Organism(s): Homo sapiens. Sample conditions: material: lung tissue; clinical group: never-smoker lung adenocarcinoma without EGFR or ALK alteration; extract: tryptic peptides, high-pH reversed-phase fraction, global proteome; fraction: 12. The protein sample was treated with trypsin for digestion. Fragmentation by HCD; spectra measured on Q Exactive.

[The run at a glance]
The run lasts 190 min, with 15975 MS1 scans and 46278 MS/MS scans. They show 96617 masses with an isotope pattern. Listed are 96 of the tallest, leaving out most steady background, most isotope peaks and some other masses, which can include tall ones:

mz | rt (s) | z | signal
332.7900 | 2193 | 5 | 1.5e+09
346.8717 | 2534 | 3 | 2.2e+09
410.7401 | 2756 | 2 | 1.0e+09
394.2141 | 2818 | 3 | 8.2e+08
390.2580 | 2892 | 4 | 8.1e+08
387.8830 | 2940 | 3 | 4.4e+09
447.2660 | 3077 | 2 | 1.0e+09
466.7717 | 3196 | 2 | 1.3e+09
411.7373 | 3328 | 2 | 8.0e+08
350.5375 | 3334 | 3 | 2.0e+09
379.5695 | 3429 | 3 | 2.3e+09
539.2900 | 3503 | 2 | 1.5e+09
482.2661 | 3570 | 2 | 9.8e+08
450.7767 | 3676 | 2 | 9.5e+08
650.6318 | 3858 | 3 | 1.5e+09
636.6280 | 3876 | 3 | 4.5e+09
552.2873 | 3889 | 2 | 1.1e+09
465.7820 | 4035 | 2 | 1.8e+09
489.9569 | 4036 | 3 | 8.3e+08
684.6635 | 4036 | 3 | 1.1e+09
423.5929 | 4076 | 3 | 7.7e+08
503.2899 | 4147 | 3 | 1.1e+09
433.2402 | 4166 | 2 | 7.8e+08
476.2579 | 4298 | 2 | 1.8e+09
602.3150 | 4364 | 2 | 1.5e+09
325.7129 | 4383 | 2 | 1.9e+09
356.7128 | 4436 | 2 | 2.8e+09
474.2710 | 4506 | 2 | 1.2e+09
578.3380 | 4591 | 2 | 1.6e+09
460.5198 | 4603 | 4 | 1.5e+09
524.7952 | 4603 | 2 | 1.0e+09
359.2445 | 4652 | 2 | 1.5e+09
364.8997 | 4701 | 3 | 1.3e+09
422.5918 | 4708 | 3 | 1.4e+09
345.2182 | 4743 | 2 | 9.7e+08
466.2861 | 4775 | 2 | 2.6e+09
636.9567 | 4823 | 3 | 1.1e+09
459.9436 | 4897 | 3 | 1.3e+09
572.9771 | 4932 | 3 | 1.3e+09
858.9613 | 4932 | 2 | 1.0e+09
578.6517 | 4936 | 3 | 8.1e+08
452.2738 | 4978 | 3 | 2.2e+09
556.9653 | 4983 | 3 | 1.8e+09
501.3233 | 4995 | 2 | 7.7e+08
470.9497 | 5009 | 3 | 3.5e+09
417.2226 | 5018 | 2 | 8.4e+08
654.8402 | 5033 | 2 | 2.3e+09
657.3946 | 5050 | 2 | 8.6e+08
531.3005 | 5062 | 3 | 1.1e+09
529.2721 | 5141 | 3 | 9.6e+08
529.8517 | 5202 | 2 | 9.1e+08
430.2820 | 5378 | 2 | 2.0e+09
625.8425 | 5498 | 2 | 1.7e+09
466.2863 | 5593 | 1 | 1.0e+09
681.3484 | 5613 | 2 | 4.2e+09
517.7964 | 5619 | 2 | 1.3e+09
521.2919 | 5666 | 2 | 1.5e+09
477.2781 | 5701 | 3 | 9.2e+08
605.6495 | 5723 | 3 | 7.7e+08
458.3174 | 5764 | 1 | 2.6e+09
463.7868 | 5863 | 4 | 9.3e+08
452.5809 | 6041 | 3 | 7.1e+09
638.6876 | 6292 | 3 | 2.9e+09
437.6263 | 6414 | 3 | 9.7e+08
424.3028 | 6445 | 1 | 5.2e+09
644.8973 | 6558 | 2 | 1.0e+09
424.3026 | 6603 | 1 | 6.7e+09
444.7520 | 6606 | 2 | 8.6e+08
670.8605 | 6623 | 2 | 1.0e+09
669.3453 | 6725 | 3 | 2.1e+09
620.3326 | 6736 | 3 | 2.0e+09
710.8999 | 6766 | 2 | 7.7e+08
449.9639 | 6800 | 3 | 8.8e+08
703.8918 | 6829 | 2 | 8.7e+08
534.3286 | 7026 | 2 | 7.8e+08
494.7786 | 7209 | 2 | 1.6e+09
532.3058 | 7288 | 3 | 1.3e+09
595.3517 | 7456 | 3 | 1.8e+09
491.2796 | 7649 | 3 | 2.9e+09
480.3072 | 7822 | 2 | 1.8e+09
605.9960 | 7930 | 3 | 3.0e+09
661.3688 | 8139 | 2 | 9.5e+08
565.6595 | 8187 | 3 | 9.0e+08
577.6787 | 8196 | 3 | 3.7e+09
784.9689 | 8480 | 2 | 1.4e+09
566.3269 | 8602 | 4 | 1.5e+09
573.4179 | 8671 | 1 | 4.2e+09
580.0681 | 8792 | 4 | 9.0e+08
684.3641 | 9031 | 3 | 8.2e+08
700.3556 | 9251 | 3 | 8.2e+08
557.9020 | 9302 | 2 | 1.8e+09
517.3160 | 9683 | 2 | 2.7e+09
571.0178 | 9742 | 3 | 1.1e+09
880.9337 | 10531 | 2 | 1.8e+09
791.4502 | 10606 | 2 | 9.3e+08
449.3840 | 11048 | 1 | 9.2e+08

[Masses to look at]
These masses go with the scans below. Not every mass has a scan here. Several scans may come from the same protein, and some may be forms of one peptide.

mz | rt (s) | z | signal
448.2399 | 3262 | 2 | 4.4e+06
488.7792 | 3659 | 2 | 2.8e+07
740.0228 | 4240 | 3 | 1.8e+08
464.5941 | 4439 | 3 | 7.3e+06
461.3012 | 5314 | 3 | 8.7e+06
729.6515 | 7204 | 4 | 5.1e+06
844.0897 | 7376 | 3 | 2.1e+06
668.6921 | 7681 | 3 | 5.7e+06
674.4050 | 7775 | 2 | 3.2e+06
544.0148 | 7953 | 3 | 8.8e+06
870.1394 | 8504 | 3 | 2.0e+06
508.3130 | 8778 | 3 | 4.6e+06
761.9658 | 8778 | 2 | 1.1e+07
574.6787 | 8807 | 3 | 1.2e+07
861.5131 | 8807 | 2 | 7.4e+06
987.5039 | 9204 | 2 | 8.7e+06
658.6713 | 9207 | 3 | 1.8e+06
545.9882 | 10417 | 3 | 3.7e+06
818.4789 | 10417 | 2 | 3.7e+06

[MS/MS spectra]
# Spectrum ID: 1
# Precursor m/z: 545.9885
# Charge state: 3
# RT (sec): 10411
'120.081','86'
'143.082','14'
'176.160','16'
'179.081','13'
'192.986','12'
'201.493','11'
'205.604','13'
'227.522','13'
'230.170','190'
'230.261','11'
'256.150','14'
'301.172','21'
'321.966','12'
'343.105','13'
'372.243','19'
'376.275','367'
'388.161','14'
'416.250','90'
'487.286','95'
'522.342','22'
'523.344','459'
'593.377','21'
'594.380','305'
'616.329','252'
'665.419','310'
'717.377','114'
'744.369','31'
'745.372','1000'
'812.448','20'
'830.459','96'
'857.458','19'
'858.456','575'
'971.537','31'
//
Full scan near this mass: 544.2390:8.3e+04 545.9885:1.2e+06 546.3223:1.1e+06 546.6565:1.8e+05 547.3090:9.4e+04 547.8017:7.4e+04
Top candidate: (tmt)-WAEELIAAFK(tmt)
Match probability: 0.99
Could also be: -
Protein: Citramalyl-CoA lyase, mitochondrial (CLYBL, Q8N0X4)
Peak assignments: y1+ +K(tmt) = 376.28, y2+ +F = 523.34, y3+ +A = 594.38, y4+ +A = 665.42, b1+ +(tmt)-W = 416.25, b2+ +A = 487.29, b3+ +E = 616.33, b4+ +E = 745.37, b5+ +L = 858.46, b6+ +I = 971.54, a4+ = 717.38, a5+ = 830.46, AA internal = 143.08, imm. F = 120.08, intact tag = 230.17

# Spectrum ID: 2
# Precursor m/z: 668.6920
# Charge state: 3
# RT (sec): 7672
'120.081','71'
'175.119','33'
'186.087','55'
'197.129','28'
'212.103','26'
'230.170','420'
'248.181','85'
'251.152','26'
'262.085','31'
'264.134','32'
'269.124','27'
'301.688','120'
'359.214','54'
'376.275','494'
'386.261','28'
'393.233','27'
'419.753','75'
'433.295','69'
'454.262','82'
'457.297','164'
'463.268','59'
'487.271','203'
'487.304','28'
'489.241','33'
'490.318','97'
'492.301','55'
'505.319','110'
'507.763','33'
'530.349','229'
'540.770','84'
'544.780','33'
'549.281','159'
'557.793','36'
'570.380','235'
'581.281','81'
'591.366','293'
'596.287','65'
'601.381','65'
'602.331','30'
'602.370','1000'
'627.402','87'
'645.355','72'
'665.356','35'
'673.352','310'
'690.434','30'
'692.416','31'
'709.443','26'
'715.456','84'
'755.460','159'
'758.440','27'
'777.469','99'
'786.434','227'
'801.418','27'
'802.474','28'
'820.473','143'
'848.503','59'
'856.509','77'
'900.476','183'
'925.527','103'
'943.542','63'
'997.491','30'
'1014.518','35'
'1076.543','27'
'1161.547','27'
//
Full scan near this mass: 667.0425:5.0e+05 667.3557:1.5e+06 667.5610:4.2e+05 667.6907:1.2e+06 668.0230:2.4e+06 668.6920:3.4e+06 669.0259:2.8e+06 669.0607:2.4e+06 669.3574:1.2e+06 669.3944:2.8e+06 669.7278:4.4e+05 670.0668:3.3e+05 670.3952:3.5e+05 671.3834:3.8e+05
Top candidate: (tmt)-EQWLNNM(ox)QIPEK(tmt)
Match probability: 0.99
Could also be: -
Protein: Spectrin beta chain, non-erythrocytic 1 (SPTBN1, Q01082)
Peak assignments: y1+ +K(tmt) = 376.28, y2+ +E = 505.32, y3+ +P = 602.37, y3++ = 301.69, y4+ +I = 715.46, b1+ +(tmt)-E = 359.21, b2+ +Q = 487.27, b3+ +W = 673.35, b4+ +L = 786.43, b5+ +N = 900.48, b6+ +N = 1014.52, b7+ +M(ox) = 1161.55, y2-H2O+ = 487.30, b6-NH3+ = 997.49, a3+ = 645.36, a4+ = 758.44, NM(ox) internal = 262.09, intact tag = 230.17
Likely interfering peptide: (tmt)-GVAIGQTSLTASVTNK(tmt) (3+, m/z 669.06): b2+ = 386.26, b3+ = 457.30, y2+ = 490.32, b4+ = 570.38, y3+ = 591.37, b5+ = 627.40, y4+ = 690.43, b6+ = 755.46, y5+ = 777.47, y6+ = 848.50, b7+ = 856.51, b8+ = 943.54

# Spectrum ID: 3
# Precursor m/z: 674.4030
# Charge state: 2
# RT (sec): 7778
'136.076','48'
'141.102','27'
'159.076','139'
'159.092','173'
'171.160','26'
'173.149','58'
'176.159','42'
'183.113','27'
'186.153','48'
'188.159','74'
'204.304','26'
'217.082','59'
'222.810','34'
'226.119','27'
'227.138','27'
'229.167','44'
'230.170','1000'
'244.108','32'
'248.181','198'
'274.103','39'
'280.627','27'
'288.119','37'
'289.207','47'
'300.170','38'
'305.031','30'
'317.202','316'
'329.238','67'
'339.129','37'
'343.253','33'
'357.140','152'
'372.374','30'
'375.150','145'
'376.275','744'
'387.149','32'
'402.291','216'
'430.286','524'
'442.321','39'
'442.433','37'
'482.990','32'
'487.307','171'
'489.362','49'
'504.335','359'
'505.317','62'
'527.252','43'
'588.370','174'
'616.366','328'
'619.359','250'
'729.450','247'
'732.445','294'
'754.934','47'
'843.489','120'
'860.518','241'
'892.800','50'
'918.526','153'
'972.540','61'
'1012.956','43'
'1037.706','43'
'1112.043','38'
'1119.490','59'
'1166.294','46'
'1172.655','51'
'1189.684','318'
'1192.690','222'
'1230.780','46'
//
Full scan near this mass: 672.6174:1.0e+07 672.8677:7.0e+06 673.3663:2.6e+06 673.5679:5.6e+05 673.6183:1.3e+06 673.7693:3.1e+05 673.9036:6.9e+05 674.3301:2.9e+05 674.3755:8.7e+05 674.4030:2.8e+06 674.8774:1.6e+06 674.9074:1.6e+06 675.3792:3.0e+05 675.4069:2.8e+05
Top candidate: (tmt)-SLWINEK(tmt)
Match probability: 0.99
Could also be: -
Protein: Spectrin beta chain, non-erythrocytic 1 (SPTBN1, Q01082)
Peak assignments: y1+ +K(tmt) = 376.28, y2+ +E = 505.32, y3+ +N = 619.36, y4+ +I = 732.45, y5+ +W = 918.53, b1+ +(tmt)-S = 317.20, b2+ +L = 430.29, b3+ +W = 616.37, b4+ +I = 729.45, b5+ +N = 843.49, b6+ +E = 972.54, y2-H2O+ = 487.31, a1+ = 289.21, a2+ = 402.29, a3+ = 588.37, LW internal = 300.17, imm. W = 159.09, intact tag = 230.17

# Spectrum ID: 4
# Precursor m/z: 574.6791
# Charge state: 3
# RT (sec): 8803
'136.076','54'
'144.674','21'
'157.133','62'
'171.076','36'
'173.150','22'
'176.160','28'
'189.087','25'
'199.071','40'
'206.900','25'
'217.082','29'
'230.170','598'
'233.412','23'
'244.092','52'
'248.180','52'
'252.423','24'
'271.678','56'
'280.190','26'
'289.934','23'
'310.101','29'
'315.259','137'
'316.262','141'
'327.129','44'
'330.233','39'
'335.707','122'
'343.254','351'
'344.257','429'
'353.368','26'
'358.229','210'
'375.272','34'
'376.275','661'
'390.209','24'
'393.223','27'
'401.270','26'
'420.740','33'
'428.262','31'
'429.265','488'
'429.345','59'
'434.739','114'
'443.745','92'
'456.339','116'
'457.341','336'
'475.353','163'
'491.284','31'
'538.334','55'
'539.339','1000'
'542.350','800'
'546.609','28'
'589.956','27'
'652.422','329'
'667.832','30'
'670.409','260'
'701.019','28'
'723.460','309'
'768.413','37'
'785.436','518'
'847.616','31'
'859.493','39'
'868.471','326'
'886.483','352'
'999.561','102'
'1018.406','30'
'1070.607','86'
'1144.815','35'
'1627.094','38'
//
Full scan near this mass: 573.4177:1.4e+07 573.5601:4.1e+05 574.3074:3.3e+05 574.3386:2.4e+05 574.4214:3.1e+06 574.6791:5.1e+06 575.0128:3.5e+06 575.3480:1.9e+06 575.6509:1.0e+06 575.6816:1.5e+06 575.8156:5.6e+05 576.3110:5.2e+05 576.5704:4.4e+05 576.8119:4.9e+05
Top candidate: (tmt)-QALQDTLALYK(tmt)
Match probability: 0.99
Could also be: -
Protein: Spectrin beta chain, non-erythrocytic 1 (SPTBN1, Q01082)
Peak assignments: y1+ +K(tmt) = 376.28, y2+ +Y = 539.34, y3+ +L = 652.42, y4+ +A = 723.46, b1+ +(tmt)-Q = 358.23, b2+ +A = 429.27, b3+ +L = 542.35, b4+ +Q = 670.41, b5+ +D = 785.44, b6+ +T = 886.48, b7+ +L = 999.56, b8+ +A = 1070.61, b5-NH3+ = 768.41, b6-H2O+ = 868.47, a1+ = 330.23, a2+ = 401.27, DT-CO internal = 189.09, DT-H2O internal = 199.07, DT internal = 217.08, QD internal = 244.09, imm. Y = 136.08, intact tag = 230.17

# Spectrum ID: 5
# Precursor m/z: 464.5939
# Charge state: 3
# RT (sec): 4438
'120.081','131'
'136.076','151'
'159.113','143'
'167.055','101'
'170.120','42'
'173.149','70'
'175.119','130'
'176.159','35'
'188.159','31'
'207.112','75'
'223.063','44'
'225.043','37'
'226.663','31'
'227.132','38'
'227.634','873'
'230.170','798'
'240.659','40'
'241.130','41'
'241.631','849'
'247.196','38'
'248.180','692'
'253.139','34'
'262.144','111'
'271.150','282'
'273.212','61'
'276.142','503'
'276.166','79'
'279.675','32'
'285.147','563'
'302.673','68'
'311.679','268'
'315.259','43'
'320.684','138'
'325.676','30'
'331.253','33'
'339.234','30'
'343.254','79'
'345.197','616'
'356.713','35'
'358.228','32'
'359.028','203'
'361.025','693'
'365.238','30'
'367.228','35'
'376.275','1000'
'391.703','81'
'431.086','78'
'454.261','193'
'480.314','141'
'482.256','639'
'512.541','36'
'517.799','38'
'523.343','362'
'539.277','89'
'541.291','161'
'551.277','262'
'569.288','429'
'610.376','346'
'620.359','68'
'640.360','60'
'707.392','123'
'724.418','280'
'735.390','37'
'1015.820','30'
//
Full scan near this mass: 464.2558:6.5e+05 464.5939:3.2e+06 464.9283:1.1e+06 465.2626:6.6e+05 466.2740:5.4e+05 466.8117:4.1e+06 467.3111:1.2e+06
Top candidate: (tmt)-DHSVNSFK(tmt)
Match probability: 0.99
Could also be: -
Protein: WASH complex subunit 2C (WASHC2C, Q9Y4E1)
Peak assignments: y1+ +K(tmt) = 376.28, y2+ +F = 523.34, y3+ +S = 610.38, y4+ +N = 724.42, b1+ +(tmt)-D = 345.20, b2+ +H = 482.26, b2++ = 241.63, b3+ +S = 569.29, b3++ = 285.15, b5++ +VN = 391.70, y4-NH3+ = 707.39, b3-H2O+ = 551.28, b3-H2O++ = 276.14, b4-H2O++ = 325.68, a2+ = 454.26, a3+ = 541.29, imm. F = 120.08, intact tag = 230.17

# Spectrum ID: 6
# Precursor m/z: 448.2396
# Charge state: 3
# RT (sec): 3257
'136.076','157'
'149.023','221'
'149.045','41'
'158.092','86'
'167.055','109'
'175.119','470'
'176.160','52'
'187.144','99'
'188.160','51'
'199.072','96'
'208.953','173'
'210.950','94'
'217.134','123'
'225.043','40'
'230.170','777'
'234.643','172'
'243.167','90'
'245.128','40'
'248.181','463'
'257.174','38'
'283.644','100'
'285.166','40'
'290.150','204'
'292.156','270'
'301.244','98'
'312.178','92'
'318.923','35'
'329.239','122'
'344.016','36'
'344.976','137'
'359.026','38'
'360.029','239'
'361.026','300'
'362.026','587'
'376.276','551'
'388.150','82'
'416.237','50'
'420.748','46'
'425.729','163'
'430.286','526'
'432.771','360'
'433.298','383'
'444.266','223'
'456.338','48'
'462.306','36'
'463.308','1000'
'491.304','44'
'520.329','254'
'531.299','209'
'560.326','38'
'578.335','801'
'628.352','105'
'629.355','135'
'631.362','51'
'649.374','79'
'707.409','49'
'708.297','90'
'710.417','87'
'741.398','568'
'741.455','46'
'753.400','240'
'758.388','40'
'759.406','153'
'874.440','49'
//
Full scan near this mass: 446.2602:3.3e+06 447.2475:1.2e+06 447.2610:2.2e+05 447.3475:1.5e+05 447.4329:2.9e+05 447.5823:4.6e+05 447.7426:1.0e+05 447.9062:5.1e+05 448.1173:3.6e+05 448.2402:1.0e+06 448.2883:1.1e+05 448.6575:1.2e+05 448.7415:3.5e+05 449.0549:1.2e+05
Top candidate: (tmt)-VDSIDDRHR picked at isotope +1
Match probability: 0.99
Could also be: -
Protein: Spectrin beta chain, non-erythrocytic 1 (SPTBN1, Q01082)
Peak assignments: y1+ +R = 175.12, y2+ +H = 312.18, y3++ +R = 234.64, y4++ +D = 292.16, b1+ +(tmt)-V = 329.24, b2+ +D = 444.27, b3+ +S = 531.30, b5+ +ID = 759.41, b6+ +D = 874.44, y1-NH3+ = 158.09, y4-NH3++ = 283.64, b5-H2O+ = 741.40, a1+ = 301.24, intact tag = 230.17

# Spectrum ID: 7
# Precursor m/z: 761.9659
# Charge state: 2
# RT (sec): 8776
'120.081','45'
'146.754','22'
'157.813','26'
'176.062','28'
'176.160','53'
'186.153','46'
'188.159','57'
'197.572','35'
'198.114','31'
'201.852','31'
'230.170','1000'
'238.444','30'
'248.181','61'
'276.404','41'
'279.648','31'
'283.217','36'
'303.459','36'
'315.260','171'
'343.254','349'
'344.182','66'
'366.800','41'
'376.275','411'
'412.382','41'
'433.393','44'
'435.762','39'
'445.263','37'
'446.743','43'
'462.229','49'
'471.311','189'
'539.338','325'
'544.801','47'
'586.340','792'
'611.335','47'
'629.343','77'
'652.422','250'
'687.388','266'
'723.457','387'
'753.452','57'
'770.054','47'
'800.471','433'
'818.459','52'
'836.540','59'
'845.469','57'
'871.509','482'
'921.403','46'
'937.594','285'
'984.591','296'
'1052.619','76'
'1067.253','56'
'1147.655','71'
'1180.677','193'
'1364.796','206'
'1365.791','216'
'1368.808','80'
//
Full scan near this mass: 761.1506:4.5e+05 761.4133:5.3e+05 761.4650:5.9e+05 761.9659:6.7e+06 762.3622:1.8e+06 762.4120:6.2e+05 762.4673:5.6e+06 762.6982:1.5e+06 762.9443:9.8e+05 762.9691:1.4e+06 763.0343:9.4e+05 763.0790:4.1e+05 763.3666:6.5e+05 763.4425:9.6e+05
Compared with scan 4, the neutral mass is about 199.10 Da lighter. Recurring here: that scan's y1+, y2+, y3+ and y4+. Moved by the same mass: that scan's b3+ to 343.25 (b1+ here), b4+ to 471.31 (b2+ here), b5+ to 586.34 (b3+ here), b6+ to 687.39 (b4+ here), b7+ to 800.47 (b5+ here).
Top candidate: (tmt)-LQDTLALYK(tmt)
Match probability: 0.99
Could also be: -
Protein: Spectrin beta chain, non-erythrocytic 1 (SPTBN1, Q01082)
Peak assignments: y1+ +K(tmt) = 376.28, y2+ +Y = 539.34, y3+ +L = 652.42, y4+ +A = 723.46, y5+ +L = 836.54, y6+ +T = 937.59, y7+ +D = 1052.62, y8+ +Q = 1180.68, b1+ +(tmt)-L = 343.25, b2+ +Q = 471.31, b3+ +D = 586.34, b4+ +T = 687.39, b5+ +L = 800.47, b6+ +A = 871.51, b7+ +L = 984.59, b8+ +Y = 1147.66, a1+ = 315.26, prec-NH3++ = 753.45, intact tag = 230.17

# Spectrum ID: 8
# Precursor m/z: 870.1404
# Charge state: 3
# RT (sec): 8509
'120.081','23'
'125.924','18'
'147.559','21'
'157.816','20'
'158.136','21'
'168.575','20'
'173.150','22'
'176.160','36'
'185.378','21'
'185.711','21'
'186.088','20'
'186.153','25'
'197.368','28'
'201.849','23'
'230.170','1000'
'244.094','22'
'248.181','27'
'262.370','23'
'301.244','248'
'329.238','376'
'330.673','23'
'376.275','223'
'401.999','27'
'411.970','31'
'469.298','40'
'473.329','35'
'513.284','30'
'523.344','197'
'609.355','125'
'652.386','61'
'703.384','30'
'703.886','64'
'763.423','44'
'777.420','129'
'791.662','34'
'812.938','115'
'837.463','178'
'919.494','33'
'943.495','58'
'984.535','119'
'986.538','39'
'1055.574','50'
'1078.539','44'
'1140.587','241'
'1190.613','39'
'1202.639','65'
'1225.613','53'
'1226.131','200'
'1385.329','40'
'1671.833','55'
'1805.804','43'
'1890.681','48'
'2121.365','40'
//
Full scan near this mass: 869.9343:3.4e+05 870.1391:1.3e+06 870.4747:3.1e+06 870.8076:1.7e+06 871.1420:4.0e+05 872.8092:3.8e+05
Top candidate: (tmt)-VPD(-h2o)GK(tmt)PENEFAFNAEFK(tmt)
Match probability: 0.85
Could also be: -
Protein: Inorganic pyrophosphatase (PPA1, Q15181)
Peak assignments: y1+ +K(tmt) = 376.28, y2+ +F = 523.34, y3+ +E = 652.39, y5+ +NA = 837.46, y6+ +F = 984.54, y7+ +A = 1055.57, y8+ +F = 1202.64, y12+ = 1671.83, y16++ = 1140.59, b1+ +(tmt)-V = 329.24, b5++ = 469.30, b9++ = 703.89, b10++ +F = 777.42, b11++ +A = 812.94, b13++ +FN = 943.50, a1+ = 301.24, NA internal = 186.09, EN internal = 244.09, PD(-h2o)GK(tmt) internal = 609.36, imm. F = 120.08, intact tag = 230.17

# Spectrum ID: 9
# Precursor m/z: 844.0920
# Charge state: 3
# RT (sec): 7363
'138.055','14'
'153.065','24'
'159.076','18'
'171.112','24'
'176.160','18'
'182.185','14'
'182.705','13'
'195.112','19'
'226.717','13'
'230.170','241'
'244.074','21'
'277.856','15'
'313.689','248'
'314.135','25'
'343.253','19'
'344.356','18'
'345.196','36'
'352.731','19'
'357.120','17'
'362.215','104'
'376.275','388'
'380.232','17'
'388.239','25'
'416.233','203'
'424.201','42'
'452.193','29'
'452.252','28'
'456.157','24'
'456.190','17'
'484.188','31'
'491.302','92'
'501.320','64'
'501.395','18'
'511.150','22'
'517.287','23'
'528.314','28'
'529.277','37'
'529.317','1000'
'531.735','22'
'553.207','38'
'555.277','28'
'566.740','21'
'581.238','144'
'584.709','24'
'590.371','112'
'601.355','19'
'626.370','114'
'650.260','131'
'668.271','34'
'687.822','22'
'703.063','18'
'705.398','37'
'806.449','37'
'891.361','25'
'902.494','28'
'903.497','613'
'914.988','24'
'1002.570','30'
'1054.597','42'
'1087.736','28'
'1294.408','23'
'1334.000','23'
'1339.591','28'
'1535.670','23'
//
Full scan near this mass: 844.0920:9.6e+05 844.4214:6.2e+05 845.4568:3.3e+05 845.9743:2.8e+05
Top candidate: (tmt)-DALPPPC(cam)ESAC(cam)TVPTDVDK(tmt)
Match probability: 0.99
Could also be: -
Protein: Inorganic pyrophosphatase (PPA1, Q15181)
Peak assignments: y1+ +K(tmt) = 376.28, y2+ +D = 491.30, y3+ +V = 590.37, y4+ +D = 705.40, y5+ +T = 806.45, y6+ +P = 903.50, y6++ = 452.25, y7+ +V = 1002.57, b1+ +(tmt)-D = 345.20, b2+ +A = 416.23, b3+ +L = 529.32, b4+ +P = 626.37, a2+ = 388.24, a3+ = 501.32, SA internal = 159.08, PP internal = 195.11, PTD internal = 314.14, PPPC(cam) internal = 452.19, PPC(cam)E internal = 484.19, PPPC(cam)E internal = 581.24, PPPC(cam)ES internal = 668.27, intact tag = 230.17

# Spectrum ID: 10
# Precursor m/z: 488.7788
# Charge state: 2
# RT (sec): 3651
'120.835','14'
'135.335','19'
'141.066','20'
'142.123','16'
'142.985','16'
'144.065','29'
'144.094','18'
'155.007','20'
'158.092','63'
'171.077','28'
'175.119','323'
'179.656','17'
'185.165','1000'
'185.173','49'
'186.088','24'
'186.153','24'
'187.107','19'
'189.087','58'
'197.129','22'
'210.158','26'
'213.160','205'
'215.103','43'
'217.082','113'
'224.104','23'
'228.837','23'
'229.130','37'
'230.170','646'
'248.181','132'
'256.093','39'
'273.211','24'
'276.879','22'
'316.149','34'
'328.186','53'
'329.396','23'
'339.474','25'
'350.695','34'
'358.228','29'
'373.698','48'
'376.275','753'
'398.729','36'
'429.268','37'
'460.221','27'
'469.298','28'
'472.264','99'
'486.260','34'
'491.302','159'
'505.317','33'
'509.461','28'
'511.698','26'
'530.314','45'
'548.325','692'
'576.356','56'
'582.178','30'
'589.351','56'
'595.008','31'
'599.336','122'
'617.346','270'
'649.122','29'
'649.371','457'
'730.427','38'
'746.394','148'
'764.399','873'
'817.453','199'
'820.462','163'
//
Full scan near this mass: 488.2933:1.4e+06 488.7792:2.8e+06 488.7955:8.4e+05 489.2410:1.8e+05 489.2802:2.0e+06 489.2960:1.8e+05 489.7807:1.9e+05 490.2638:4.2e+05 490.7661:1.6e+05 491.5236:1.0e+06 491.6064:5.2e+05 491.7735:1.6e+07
Top candidate: LVDTGDK(tmt)
Match probability: 0.95
Could also be: -
Protein: Spectrin beta chain, non-erythrocytic 1 (SPTBN1, Q01082)
Peak assignments: y1+ +K(tmt) = 376.28, y2+ +D = 491.30, y3+ +G = 548.33, y4+ +T = 649.37, y5+ +D = 764.40, b2+ +LV = 213.16, b3+ +D = 328.19, b5+ +TG = 486.26, y3-H2O+ = 530.31, y5-H2O+ = 746.39, y5-H2O++ = 373.70, a2+ = 185.17, VD-CO internal = 187.11, DT-CO internal = 189.09, VD internal = 215.10, DT internal = 217.08, VDT internal = 316.15, intact tag = 230.17

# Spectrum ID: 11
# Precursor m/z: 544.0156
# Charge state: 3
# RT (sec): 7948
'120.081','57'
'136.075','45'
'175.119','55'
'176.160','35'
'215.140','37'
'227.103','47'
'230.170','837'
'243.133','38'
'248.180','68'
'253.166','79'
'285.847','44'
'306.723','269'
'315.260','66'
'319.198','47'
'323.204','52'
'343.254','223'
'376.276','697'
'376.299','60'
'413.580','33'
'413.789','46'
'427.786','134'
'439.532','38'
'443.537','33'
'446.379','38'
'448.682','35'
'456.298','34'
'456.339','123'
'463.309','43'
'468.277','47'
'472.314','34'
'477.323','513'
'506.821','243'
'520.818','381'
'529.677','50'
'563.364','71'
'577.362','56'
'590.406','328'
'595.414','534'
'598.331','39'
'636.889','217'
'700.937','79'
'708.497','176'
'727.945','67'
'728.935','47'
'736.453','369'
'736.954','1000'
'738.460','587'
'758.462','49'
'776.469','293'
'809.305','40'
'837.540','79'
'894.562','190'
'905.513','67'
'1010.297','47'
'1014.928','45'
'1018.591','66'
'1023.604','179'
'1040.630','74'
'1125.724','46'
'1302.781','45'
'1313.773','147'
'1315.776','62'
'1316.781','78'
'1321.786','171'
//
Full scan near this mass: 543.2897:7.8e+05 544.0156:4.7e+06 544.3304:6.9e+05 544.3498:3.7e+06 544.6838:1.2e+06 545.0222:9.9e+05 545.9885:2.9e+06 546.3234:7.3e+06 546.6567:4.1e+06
Top candidate: (tmt)-LLRLEGELTK(tmt)
Match probability: 0.99
Could also be: -
Protein: Spliceosome associated factor 3, U4/U6 recycling protein (SART3, Q15020)
Peak assignments: y1+ +K(tmt) = 376.28, y2+ +T = 477.32, y3+ +L = 590.41, y5+ +GE = 776.47, y6+ +E = 905.51, y7+ +L = 1018.59, b1+ +(tmt)-L = 343.25, b2+ +L = 456.34, b3++ +R = 306.72, b5++ +LE = 427.79, b6++ +G = 456.30, b7+ +E = 1040.63, b7++ = 520.82, b8++ +L = 577.36, y5-H2O+ = 758.46, b3-NH3+ = 595.41, b4-NH3+ = 708.50, b5-NH3+ = 837.54, b6-NH3+ = 894.56, b7-NH3+ = 1023.60, a1+ = 315.26, LT internal = 215.14, LE internal = 243.13, intact tag = 230.17

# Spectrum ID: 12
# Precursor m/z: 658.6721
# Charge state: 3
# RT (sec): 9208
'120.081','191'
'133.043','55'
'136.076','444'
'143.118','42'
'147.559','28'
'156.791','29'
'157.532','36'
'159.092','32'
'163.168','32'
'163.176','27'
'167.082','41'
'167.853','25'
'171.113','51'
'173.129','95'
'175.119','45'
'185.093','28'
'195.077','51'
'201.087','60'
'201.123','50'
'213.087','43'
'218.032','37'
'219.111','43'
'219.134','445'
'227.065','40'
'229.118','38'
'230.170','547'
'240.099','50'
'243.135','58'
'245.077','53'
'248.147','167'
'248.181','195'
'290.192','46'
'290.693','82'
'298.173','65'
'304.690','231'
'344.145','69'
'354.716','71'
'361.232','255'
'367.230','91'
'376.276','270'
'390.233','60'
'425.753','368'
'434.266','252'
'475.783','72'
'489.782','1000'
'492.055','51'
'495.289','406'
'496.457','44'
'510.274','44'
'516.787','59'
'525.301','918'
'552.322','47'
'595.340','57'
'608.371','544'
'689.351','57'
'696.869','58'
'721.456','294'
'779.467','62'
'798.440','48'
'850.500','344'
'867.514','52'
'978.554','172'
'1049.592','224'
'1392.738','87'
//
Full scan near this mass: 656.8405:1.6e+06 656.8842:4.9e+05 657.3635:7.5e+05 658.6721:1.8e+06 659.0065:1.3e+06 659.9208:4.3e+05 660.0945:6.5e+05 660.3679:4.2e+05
Top candidate: (tmt)-HQILEQAVEDYAETV
Match probability: 0.99
Could also be: -
Protein: Spectrin beta chain, non-erythrocytic 1 (SPTBN1, Q01082)
Peak assignments: y2+ +TV = 219.13, b1+ +(tmt)-H = 367.23, b2+ +Q = 495.29, b2++ = 248.15, b3+ +I = 608.37, b3++ = 304.69, b4+ +L = 721.46, b4++ = 361.23, b5+ +E = 850.50, b5++ = 425.75, b6+ +Q = 978.55, b6++ = 489.78, b7+ +A = 1049.59, b7++ = 525.30, b10+ +VED = 1392.74, b10++ = 696.87, y2-H2O+ = 201.12, b7-NH3++ = 516.79, AV-CO internal = 143.12, AV internal = 171.11, AE internal = 201.09, ED-H2O internal = 227.07, VE internal = 229.12, LE internal = 243.14, ED internal = 245.08, VED internal = 344.15, imm. Y = 136.08, intact tag = 230.17

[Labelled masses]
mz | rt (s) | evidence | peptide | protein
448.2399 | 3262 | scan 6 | (tmt)-VDSIDDRHR picked at isotope +1 | SPTBN1
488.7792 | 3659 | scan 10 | LVDTGDK(tmt) | SPTBN1
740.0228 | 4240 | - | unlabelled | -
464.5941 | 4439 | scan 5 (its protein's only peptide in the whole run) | (tmt)-DHSVNSFK(tmt) | WASHC2C (rests on one peptide)
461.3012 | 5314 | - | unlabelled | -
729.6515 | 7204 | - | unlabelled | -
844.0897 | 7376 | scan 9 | (tmt)-DALPPPC(cam)ESAC(cam)TVPTDVDK(tmt) | PPA1
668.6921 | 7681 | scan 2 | (tmt)-EQWLNNM(ox)QIPEK(tmt) | SPTBN1
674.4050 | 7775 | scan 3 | (tmt)-SLWINEK(tmt) | SPTBN1
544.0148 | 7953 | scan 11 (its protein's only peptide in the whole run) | (tmt)-LLRLEGELTK(tmt) | SART3 (rests on one peptide)
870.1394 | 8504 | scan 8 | (tmt)-VPD(-h2o)GK(tmt)PENEFAFNAEFK(tmt) | PPA1
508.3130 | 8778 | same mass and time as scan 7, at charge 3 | (tmt)-LQDTLALYK(tmt) | SPTBN1
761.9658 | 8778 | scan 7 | (tmt)-LQDTLALYK(tmt) | SPTBN1
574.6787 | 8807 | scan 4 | (tmt)-QALQDTLALYK(tmt) | SPTBN1
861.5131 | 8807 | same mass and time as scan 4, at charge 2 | (tmt)-QALQDTLALYK(tmt) | SPTBN1
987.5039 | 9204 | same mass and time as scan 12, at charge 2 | (tmt)-HQILEQAVEDYAETV | SPTBN1
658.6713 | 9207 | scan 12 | (tmt)-HQILEQAVEDYAETV | SPTBN1
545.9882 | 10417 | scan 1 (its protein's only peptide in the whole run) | (tmt)-WAEELIAAFK(tmt) | CLYBL (rests on one peptide)
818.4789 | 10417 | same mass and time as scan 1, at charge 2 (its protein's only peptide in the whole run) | (tmt)-WAEELIAAFK(tmt) | CLYBL (rests on one peptide)

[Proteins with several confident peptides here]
- Scans 2, 3, 4, 6, 7, 10 and 12: 7 peptides of Spectrin beta chain, non-erythrocytic 1 (SPTBN1, Q01082). These scans cover residues 843-853, 869-880, 1250-1258, 1288-1294, 1634-1648 and 1907-1913 of its 2364 residues.
- Scans 8 and 9: 2 peptides of Inorganic pyrophosphatase (PPA1, Q15181). These scans cover residues 195-211 and 264-282 of its 289 residues.